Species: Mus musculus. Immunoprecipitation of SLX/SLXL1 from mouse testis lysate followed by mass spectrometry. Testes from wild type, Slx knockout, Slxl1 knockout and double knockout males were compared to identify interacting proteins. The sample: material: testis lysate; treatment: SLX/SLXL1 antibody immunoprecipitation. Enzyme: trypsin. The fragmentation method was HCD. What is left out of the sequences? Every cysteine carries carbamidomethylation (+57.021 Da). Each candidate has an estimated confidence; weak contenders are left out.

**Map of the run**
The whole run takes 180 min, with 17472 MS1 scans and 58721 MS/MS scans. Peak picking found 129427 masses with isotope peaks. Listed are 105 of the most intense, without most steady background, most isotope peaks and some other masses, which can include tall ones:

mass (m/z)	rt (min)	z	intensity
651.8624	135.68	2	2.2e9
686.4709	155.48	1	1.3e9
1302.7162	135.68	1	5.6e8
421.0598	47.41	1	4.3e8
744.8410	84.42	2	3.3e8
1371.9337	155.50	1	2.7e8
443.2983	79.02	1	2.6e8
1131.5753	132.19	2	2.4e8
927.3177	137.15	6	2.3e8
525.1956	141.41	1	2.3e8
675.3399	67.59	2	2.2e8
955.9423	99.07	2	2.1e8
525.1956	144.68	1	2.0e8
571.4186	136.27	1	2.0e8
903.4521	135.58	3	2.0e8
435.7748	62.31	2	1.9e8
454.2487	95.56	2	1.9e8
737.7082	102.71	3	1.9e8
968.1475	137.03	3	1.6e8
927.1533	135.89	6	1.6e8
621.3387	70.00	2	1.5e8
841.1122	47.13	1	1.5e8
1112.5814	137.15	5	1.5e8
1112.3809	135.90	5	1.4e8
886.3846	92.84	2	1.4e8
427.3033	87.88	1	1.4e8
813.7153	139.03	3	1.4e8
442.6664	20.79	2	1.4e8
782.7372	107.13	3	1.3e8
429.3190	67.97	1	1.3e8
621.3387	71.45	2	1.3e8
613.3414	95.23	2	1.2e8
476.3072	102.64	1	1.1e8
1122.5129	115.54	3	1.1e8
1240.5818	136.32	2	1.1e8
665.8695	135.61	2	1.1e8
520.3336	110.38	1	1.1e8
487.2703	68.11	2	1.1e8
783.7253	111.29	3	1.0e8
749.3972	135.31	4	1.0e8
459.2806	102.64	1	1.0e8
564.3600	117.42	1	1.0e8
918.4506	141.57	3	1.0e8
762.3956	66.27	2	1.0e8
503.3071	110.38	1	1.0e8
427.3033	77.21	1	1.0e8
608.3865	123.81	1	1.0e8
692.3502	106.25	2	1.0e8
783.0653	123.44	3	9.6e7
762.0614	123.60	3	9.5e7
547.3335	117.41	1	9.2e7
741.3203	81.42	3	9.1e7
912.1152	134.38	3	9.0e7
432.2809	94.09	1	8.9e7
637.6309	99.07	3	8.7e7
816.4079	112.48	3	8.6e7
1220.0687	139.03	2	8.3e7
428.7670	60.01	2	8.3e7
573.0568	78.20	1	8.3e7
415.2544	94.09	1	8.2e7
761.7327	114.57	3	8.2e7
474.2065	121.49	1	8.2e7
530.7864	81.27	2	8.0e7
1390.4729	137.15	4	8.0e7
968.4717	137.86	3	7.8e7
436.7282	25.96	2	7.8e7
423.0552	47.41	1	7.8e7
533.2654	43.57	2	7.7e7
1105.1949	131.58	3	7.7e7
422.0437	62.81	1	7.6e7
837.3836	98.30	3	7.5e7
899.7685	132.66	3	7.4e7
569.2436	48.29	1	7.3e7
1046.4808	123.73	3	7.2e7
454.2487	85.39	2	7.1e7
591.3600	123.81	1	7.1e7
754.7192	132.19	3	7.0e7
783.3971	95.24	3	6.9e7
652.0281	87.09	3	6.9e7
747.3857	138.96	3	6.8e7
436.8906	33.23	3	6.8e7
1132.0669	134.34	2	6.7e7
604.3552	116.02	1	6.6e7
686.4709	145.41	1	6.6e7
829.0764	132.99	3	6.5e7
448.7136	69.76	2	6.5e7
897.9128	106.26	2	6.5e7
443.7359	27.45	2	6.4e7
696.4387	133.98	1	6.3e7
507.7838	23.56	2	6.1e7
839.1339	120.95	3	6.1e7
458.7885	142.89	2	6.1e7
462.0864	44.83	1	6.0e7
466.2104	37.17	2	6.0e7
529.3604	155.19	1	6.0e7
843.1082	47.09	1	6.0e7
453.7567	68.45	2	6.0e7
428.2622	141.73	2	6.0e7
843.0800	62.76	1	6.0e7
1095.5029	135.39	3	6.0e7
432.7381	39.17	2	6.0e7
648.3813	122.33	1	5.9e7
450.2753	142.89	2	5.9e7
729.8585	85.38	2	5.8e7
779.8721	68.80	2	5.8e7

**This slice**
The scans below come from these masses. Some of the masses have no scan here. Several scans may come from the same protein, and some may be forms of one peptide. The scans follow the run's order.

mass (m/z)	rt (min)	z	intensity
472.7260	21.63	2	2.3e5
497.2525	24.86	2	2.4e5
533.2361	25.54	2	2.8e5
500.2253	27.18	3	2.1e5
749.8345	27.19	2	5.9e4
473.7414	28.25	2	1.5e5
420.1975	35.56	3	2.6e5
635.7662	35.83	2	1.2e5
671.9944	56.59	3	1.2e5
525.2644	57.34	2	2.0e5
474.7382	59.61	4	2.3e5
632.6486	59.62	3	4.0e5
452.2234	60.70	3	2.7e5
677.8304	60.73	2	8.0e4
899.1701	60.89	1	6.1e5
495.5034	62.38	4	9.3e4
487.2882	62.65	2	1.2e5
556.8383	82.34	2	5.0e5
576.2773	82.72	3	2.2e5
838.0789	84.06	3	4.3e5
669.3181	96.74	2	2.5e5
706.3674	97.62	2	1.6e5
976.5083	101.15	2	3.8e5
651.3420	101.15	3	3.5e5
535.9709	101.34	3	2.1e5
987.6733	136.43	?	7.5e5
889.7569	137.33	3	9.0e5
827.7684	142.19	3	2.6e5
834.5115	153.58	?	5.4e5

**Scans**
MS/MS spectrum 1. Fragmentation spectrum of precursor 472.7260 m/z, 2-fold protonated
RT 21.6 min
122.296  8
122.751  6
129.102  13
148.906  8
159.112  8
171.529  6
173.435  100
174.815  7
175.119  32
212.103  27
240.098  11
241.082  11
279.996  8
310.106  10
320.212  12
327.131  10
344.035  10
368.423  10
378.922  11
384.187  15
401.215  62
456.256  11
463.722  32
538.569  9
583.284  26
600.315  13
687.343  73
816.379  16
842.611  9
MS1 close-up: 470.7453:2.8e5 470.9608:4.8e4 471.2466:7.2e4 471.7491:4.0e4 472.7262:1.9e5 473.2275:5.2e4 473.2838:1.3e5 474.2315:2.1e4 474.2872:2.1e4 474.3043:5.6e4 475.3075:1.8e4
Ions assigned: 687.343 [y(6)], 401.215 [y(3)], 175.119 [y(1)], 463.722 [prec-H2O^2+], 583.284 [y(5)-NH3], 816.379 [y(7)], 384.187 [y(3)-NH3], 600.315 [y(5)], 241.082 [b(2)-NH3], 240.098 [b(2)-H2O], 327.131 [b(3)-H2O]
Peptide call: QESQAPER
Confidence: 99%

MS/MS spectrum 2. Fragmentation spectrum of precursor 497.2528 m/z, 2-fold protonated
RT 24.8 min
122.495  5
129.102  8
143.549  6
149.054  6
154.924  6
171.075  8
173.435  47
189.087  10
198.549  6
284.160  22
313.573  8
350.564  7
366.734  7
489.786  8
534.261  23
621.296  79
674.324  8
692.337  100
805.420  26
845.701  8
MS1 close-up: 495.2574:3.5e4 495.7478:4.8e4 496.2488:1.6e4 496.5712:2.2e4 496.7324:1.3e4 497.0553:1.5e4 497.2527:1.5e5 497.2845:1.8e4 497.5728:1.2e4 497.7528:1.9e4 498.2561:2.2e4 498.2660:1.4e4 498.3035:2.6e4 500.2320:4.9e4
Ions assigned: 692.337 [y(7)], 621.296 [y(6)], 805.420 [y(8)], 534.261 [y(5)], 284.160 [b(3)-H2O], 189.087 [b(2)], 171.075 [b(2)-H2O], 674.324 [y(7)-H2O]
Peptide call: STIASGSSQR
Confidence: 90%

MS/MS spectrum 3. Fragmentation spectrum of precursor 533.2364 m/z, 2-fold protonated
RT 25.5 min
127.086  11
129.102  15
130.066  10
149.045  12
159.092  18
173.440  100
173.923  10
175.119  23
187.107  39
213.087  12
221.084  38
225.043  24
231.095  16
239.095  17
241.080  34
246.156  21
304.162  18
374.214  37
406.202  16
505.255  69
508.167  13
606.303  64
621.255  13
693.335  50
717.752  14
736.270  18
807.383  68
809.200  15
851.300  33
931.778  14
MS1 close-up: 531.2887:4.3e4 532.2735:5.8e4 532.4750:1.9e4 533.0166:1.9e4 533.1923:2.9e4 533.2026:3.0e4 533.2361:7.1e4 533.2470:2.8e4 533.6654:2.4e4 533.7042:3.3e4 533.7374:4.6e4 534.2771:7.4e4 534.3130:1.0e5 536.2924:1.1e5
Ions assigned: 505.255 [y(4)], 807.383 [y(7)], 606.303 [y(5)], 693.335 [y(6)], 374.214 [y(3)], 241.080 [b(2)-H2O], 175.119 [y(1)], 246.156 [y(2)], 231.095 [a(2)]
Peptide call: EENSTMQAR
Confidence: 99%

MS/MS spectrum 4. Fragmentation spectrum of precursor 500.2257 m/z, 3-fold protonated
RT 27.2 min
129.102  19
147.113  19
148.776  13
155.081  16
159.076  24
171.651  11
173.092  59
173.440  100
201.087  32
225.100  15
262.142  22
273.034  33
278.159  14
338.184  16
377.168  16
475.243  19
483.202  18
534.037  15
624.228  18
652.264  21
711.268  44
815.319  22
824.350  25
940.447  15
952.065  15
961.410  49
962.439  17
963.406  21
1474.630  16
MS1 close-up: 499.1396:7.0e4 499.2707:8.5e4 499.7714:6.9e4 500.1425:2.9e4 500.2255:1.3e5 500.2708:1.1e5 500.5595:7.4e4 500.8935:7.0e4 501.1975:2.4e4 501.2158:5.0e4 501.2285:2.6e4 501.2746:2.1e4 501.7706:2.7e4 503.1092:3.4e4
Ions assigned: 173.092 [a(2)], 961.410 [y(8)], 711.268 [y(6)], 201.087 [b(2)], 824.350 [y(7)], 262.142 [y(2)], 147.113 [y(1)], 475.243 [internal-ISHH], 129.102 [y(1)-H2O], 624.228 [y(5)], 338.184 [internal-ISH], 377.168 [y(3)]
Peptide call: AEISHHISSCDDK
Confidence: 99%

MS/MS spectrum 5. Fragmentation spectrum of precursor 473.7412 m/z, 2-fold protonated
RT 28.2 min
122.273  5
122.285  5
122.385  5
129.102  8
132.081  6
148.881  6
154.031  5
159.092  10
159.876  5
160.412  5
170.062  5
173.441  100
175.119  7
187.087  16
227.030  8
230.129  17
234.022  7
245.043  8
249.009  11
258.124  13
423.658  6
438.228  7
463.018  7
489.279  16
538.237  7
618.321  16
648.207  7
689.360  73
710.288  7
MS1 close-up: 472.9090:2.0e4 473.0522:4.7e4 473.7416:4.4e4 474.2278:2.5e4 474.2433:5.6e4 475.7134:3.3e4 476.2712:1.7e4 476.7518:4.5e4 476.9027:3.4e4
Ions assigned: 689.360 [y(6)], 230.129 [a(2)], 618.321 [y(5)], 489.279 [y(4)], 258.124 [b(2)], 159.092 [W immonium], 175.119 [y(1)]
Peptide call: AWAEEGKR
Confidence: 99%

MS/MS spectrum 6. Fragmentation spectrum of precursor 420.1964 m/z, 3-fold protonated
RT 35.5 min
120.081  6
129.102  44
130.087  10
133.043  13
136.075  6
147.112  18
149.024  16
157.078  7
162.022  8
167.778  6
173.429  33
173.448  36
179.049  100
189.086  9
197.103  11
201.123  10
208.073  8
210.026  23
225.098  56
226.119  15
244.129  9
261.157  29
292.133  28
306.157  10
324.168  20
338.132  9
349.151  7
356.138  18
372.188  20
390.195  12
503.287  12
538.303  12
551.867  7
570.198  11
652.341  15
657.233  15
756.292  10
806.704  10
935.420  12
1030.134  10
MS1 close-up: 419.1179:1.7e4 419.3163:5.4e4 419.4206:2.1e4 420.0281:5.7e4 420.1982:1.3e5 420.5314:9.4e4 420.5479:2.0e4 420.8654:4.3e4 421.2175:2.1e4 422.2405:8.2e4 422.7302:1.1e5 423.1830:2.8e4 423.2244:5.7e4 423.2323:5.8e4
Ions assigned: 129.102 [y(1)-H2O], 261.157 [y(2)], 372.188 [y(3)-H2O], 324.168 [b(3)], 356.138 [internal-SHM], 147.112 [y(1)], 503.287 [y(4)], 935.420 [y(8)], 390.195 [y(3)], 756.292 [b(7)], 130.087 [y(1)-NH3], 306.157 [b(3)-H2O], 244.129 [y(2)-NH3], 338.132 [internal-SHM-H2O]
Peptide call: VSHMGEDLENK
Confidence: 99%

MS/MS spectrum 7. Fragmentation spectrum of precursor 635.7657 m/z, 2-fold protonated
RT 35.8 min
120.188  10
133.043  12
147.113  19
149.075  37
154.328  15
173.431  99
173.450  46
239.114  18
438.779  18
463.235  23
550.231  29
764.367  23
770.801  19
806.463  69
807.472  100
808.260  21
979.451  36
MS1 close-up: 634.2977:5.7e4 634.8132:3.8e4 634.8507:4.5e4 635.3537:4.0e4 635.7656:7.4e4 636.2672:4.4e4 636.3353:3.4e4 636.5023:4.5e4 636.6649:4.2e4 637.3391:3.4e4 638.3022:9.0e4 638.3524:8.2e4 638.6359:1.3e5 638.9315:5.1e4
Ions assigned: 979.451 [y(8)], 550.231 [y(4)], 764.367 [y(6)], 147.113 [y(1)], 133.043 [C(cam) immonium]
Peptide call: MCSQTLCNEK
Confidence: 90%

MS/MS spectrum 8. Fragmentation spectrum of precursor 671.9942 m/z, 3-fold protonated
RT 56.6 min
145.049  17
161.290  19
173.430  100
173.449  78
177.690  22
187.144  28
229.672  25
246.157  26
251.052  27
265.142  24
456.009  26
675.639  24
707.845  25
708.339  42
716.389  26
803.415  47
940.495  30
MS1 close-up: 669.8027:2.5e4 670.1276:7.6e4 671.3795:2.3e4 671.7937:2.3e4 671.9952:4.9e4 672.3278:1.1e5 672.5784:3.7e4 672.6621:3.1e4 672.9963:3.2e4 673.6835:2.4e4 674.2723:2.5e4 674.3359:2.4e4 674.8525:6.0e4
Ions assigned: 803.415 [y(7)], 940.495 [y(8)], 187.144 [a(2)], 246.157 [y(2)], 716.389 [y(6)], 707.845 [y(12)^2+]
Peptide call: LTQEQMQNTHSELVEAR
Confidence: 90%

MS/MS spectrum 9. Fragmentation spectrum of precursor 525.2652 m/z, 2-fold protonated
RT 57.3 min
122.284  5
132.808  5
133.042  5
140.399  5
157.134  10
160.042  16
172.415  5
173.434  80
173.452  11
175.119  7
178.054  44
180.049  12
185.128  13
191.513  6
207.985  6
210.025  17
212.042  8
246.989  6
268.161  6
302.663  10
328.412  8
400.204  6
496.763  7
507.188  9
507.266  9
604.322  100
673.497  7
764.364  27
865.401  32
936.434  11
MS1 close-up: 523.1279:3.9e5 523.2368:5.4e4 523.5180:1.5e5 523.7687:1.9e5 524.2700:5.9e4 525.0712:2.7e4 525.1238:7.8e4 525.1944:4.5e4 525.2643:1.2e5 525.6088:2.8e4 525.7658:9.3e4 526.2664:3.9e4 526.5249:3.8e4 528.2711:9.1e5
Ions assigned: 604.322 [y(5)], 865.401 [y(7)], 185.128 [b(2)], 936.434 [y(8)], 302.663 [y(5)^2+], 157.134 [a(2)], 507.266 [y(4)], 175.119 [y(1)], 133.042 [C(cam) immonium]
Peptide call: LATCPFNAR
Confidence: 99%

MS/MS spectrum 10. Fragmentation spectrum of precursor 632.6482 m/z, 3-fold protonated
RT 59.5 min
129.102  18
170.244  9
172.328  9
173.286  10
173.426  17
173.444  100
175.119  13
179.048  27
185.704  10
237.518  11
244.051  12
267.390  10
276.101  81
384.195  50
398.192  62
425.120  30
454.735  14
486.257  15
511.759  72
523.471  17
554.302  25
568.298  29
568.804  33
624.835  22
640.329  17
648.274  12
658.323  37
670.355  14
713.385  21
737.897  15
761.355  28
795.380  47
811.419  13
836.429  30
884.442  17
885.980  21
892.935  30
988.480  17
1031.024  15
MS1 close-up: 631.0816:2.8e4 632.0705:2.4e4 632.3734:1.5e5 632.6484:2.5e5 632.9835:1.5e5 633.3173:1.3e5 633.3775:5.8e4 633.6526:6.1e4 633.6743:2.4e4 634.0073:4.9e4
Ions assigned: 276.101 [y(2)], 511.759 [b(9)^2+], 398.192 [b(7)^2+], 795.380 [b(7)], 658.323 [b(6)], 568.804 [b(10)^2+ 13C], 568.298 [b(10)^2+], 761.355 [y(6)], 179.048 [y(1)], 624.835 [b(11)^2+], 988.480 [y(8)], 486.257 [internal-IKDE], 737.897 [b(13)-NH3^2+], 454.735 [b(8)^2+], 648.274 [y(5)]
Peptide call: IREDGSHINIIKDEPC
Confidence: 99%

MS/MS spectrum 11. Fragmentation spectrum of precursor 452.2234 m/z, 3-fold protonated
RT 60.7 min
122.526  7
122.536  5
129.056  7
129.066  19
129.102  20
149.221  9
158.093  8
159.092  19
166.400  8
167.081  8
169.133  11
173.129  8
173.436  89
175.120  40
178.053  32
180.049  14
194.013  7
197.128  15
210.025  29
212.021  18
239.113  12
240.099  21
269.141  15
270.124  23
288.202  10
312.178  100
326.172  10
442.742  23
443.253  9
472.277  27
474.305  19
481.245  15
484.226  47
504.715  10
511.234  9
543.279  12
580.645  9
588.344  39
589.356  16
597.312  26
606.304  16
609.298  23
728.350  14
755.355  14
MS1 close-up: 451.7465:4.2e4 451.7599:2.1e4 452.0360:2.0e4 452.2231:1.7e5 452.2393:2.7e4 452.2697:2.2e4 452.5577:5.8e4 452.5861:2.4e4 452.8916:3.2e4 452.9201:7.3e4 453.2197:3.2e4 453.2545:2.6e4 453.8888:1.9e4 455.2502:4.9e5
Ions assigned: 312.178 [y(2)], 484.226 [y(4)], 175.120 [y(1)], 597.312 [y(5)], 609.298 [b(5)-H2O], 240.099 [b(2)-NH3], 481.245 [b(4)-H2O], 728.350 [y(6)], 239.113 [b(2)-H2O], 158.093 [y(1)-NH3]
Peptide call: QQLEQMLGDHR
Confidence: 99%

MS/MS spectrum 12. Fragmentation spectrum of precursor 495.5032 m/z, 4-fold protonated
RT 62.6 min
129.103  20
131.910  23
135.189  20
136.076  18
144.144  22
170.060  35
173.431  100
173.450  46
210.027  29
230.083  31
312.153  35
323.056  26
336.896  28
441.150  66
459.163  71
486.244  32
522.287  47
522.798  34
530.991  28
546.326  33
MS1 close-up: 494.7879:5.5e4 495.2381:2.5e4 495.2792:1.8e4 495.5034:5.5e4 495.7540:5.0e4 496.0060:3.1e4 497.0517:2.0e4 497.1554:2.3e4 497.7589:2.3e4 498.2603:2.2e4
Ions assigned: 522.287 [y(9)^2+], 312.153 [y(5)^2+], 486.244 [y(4)]
Peptide call: WETPVDHAPPLLHHSSR
Confidence: 60%

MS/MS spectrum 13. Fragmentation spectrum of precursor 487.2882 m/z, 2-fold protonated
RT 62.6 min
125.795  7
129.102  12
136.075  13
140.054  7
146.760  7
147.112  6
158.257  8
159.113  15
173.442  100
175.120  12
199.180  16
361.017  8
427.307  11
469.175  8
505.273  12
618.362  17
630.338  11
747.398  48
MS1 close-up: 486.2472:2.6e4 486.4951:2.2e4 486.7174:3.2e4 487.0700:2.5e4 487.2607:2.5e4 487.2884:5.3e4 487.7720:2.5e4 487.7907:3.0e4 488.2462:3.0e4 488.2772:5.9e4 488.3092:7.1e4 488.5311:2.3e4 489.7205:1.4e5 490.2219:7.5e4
Ions assigned: 747.398 [y(7)], 618.362 [y(6)], 199.180 [a(2)], 505.273 [y(5)], 175.120 [y(1)]
Peptide call: IIELTGTAR
Confidence: 95%

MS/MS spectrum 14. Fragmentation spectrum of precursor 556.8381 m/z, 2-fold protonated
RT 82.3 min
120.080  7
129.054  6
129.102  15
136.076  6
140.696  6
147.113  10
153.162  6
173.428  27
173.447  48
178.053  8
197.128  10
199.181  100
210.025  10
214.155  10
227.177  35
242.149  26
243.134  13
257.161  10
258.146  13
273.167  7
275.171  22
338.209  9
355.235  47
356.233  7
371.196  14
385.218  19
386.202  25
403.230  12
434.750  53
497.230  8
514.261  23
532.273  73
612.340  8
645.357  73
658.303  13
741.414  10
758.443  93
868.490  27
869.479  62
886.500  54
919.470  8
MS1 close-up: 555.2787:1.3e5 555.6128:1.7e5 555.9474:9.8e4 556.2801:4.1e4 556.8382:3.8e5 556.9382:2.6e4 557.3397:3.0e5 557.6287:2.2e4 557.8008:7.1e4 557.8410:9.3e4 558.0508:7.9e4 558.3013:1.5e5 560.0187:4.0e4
Ions assigned: 199.181 [a(2)], 758.443 [y(6)], 532.273 [y(4)], 645.357 [y(5)], 869.479 [y(7)-NH3], 886.500 [y(7)], 434.750 [y(7)-H2O^2+], 355.235 [b(3)], 227.177 [b(2)], 868.490 [y(7)-H2O], 242.149 [internal-LQ], 386.202 [y(3)-NH3], 514.261 [y(4)-H2O], 275.171 [y(2)], 385.218 [y(3)-H2O], 129.102 [y(1)-H2O], 371.196 [internal-IEQ], 258.146 [y(2)-NH3], 243.134 [internal-IE], 403.230 [y(3)], 214.155 [internal-LQ-CO], 257.161 [y(2)-H2O], 147.113 [y(1)], 741.414 [y(6)-NH3], 338.209 [b(3)-NH3]
Peptide call: LLQLIEQQK
Confidence: 99%

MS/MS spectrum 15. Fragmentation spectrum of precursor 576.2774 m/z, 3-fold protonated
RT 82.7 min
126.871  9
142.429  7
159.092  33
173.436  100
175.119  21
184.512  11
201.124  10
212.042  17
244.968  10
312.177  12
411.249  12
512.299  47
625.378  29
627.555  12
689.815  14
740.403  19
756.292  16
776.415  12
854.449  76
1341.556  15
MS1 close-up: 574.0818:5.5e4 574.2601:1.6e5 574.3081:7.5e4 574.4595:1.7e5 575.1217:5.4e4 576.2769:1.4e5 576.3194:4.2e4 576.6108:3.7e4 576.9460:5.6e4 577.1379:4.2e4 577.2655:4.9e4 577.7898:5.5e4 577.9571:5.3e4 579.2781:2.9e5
Ions assigned: 854.449 [y(7)], 512.299 [y(4)], 159.092 [W immonium], 625.378 [y(5)], 175.119 [y(1)], 740.403 [y(6)], 756.292 [b(6)-H2O], 312.177 [y(2)], 411.249 [y(3)], 201.124 [internal-TV]
Peptide call: QEWDNTVNDLTVHR
Confidence: 99%

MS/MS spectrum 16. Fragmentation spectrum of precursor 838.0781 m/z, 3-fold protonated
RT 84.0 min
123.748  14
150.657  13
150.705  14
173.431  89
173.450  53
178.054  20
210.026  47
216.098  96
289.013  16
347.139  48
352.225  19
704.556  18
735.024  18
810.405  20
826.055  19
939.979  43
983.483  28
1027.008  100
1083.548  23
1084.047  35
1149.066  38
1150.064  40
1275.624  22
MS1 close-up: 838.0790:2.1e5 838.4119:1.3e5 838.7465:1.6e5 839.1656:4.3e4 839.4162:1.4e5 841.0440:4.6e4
Ions assigned: 1027.008 [y(21)^2+], 216.098 [b(2)], 347.139 [b(3)], 939.979 [y(19)^2+], 1149.066 [y(23)^2+], 1084.047 [y(22)^2+ 13C], 983.483 [y(20)^2+], 1083.548 [y(22)^2+], 810.405 [y(16)^2+]
Peptide call: TNMLSSSTASADRPSSTGSSLDVLK
Confidence: 90%

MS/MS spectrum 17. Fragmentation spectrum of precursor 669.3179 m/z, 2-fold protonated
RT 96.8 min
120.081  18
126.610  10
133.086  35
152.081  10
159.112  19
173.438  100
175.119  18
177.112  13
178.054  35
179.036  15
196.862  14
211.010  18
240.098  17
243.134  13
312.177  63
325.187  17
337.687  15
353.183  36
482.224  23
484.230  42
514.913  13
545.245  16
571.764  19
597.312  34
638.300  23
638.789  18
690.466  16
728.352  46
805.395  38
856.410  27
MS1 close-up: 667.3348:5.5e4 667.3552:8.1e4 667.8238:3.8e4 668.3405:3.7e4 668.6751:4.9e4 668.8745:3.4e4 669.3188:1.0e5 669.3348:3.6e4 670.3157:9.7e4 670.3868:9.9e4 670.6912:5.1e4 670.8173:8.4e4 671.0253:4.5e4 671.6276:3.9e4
Against scan 11, this peptide measures about 17.03 Da lighter. Shared peaks include that scan's y(1), y(2), y(4), y(5) and y(6).
Ions assigned: 312.177 [y(2)], 728.352 [y(6)], 484.230 [y(4)], 353.183 [b(3)], 597.312 [y(5)], 856.410 [y(7)], 482.224 [b(4)], 175.119 [y(1)], 325.187 [a(3)], 240.098 [b(2)], 243.134 [internal-LE]
Peptide call: (-17.03)-QQLEQMLGDHR
Confidence: 99%

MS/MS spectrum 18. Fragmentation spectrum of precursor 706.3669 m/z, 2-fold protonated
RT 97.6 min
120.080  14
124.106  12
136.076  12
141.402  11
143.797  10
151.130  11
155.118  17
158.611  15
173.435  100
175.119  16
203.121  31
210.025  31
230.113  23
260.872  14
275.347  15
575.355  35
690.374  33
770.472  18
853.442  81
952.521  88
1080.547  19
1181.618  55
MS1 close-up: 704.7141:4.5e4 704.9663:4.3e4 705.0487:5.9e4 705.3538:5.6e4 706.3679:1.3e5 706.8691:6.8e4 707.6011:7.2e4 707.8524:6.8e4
Ions assigned: 952.521 [y(8)], 853.442 [y(7)], 1181.618 [y(10)], 575.355 [y(5)], 690.374 [y(6)], 203.121 [a(2)], 230.113 [internal-TQ], 1080.547 [y(9)], 175.119 [y(1)], 136.076 [Y immonium]
Peptide call: VMTQVYDLSISR
Confidence: 99%

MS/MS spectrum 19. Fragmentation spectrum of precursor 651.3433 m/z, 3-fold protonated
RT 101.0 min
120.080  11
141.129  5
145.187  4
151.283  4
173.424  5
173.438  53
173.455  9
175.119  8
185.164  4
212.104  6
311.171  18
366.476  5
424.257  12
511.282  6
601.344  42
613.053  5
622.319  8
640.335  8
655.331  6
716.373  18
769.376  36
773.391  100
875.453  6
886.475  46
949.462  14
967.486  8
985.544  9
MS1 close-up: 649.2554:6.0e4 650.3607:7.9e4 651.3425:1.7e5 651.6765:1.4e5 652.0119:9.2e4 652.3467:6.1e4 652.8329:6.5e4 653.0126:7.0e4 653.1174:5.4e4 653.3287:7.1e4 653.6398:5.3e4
Ions assigned: 773.391 [y(7)], 886.475 [y(8)], 601.344 [y(5)], 769.376 [b(7)], 311.171 [b(3)], 716.373 [y(6)], 949.462 [b(9)-H2O], 424.257 [b(4)], 985.544 [y(9)], 175.119 [y(1)], 967.486 [b(9)], 622.319 [b(6)-H2O], 640.335 [b(6)], 212.104 [b(2)], 511.282 [b(5)], 655.331 [internal-PVLSEE]
Peptide call: NPVLSEEPTVLGDGQQLR
Confidence: 98%

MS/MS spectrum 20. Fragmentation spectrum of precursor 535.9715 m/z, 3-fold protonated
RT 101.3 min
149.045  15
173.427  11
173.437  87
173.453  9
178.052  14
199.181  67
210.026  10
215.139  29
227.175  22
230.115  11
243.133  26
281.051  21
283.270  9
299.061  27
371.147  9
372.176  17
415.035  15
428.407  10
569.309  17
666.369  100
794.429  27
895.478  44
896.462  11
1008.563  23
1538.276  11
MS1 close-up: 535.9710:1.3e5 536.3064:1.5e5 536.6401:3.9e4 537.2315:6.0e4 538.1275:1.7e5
Ions assigned: 666.369 [y(6)], 199.181 [a(2)], 895.478 [y(8)], 215.139 [internal-LT], 794.429 [y(7)], 243.133 [internal-LE], 1008.563 [y(9)], 227.175 [b(2)], 569.309 [y(5)], 372.176 [internal-LEE], 230.115 [internal-TQ]
Peptide call: LILEELTQPSHLGR
Confidence: 90%

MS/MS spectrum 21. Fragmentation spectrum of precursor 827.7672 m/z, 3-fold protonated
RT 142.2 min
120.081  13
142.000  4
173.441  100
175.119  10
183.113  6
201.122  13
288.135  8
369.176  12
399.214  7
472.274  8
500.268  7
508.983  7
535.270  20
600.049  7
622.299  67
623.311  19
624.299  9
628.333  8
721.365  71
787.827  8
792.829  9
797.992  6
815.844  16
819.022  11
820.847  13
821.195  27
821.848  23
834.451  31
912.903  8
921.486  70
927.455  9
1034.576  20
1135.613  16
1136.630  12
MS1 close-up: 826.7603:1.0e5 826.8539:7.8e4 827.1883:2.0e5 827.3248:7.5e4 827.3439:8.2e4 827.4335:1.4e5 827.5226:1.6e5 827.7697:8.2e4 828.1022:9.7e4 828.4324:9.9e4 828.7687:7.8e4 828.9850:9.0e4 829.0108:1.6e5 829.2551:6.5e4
Ions assigned: 721.365 [y(6)], 921.486 [y(8)], 622.299 [y(5)], 834.451 [y(7)], 535.270 [y(4)], 1034.576 [y(9)], 1135.613 [y(10)], 120.081 [F immonium], 201.122 [a(2)], 369.176 [b(4)-H2O], 175.119 [y(1)], 927.455 [b(10)], 628.333 [b(6)], 472.274 [a(5)], 500.268 [b(5)]
Peptide call: EVTGLQGGQGLTGFTLSLVSSLCR as its M+1 isotope
Confidence: 90%

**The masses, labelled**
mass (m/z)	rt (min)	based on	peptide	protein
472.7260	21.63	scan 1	QESQAPER	Spice1
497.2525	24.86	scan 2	STIASGSSQR	Pasd1
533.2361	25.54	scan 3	EENSTMQAR	Spice1
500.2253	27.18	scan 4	AEISHHISSCDDK	Gtsf1
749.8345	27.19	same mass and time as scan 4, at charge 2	AEISHHISSCDDK	Gtsf1
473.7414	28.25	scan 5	AWAEEGKR	Spice1
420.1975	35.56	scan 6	VSHMGEDLENK	Spice1
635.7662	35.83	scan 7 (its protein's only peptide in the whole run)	MCSQTLCNEK	Spam1 (rests on one peptide)
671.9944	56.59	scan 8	LTQEQMQNTHSELVEAR	Ccdc18
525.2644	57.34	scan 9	LATCPFNAR	Gtsf1
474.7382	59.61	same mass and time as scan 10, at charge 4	IREDGSHINIIKDEPC	Spink2
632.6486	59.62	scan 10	IREDGSHINIIKDEPC	Spink2
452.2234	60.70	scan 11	QQLEQMLGDHR	Spice1
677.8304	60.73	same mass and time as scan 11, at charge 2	QQLEQMLGDHR	Spice1
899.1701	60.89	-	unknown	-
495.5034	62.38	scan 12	WETPVDHAPPLLHHSSR (uncertain)	Pasd1, if the peptide is right
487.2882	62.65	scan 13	IIELTGTAR	Ccdc18
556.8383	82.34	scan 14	LLQLIEQQK	Spice1
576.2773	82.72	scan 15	QEWDNTVNDLTVHR	Spice1
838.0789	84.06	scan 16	TNMLSSSTASADRPSSTGSSLDVLK	Spice1
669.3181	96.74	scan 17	(-17.03)-QQLEQMLGDHR	Spice1
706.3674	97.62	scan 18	VMTQVYDLSISR	Pasd1
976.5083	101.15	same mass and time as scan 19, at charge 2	NPVLSEEPTVLGDGQQLR	Spice1
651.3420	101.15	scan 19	NPVLSEEPTVLGDGQQLR	Spice1
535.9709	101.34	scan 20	LILEELTQPSHLGR	Ccdc18
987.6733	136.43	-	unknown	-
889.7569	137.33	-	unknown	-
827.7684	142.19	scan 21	EVTGLQGGQGLTGFTLSLVSSLCR as its M+1 isotope	Spice1
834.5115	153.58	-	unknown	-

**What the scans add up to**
- Scans 1, 3, 5, 6, 11, 14, 15, 16, 17, 19 and 21: 10 peptides of Spindle and centriole-associated protein 1 (Spice1, Q8C804). These scans cover residues 29-42, 313-337, 357-380, 400-410, 425-433, 463-470, 610-620, 644-661, 749-757 and 777-784 of its 860 residues.
- Scans 2 and 18: 2 peptides of PAS domain containing repressor 1 (Pasd1, J9JI72). These scans cover residues 57-66 and 514-525 of its 758 residues. Scan 12 may belong here too.
- Scans 4 and 9: 2 peptides of Gametocyte-specific factor 1 (Gtsf1, Q9DAN6). These scans cover residues 48-56 and 62-74 of its 167 residues.
- Scans 8, 13 and 20: 3 peptides of Coiled-coil domain-containing protein 18 (Ccdc18, Q640L5). These scans cover residues 66-79, 860-868 and 1139-1155 of its 1455 residues.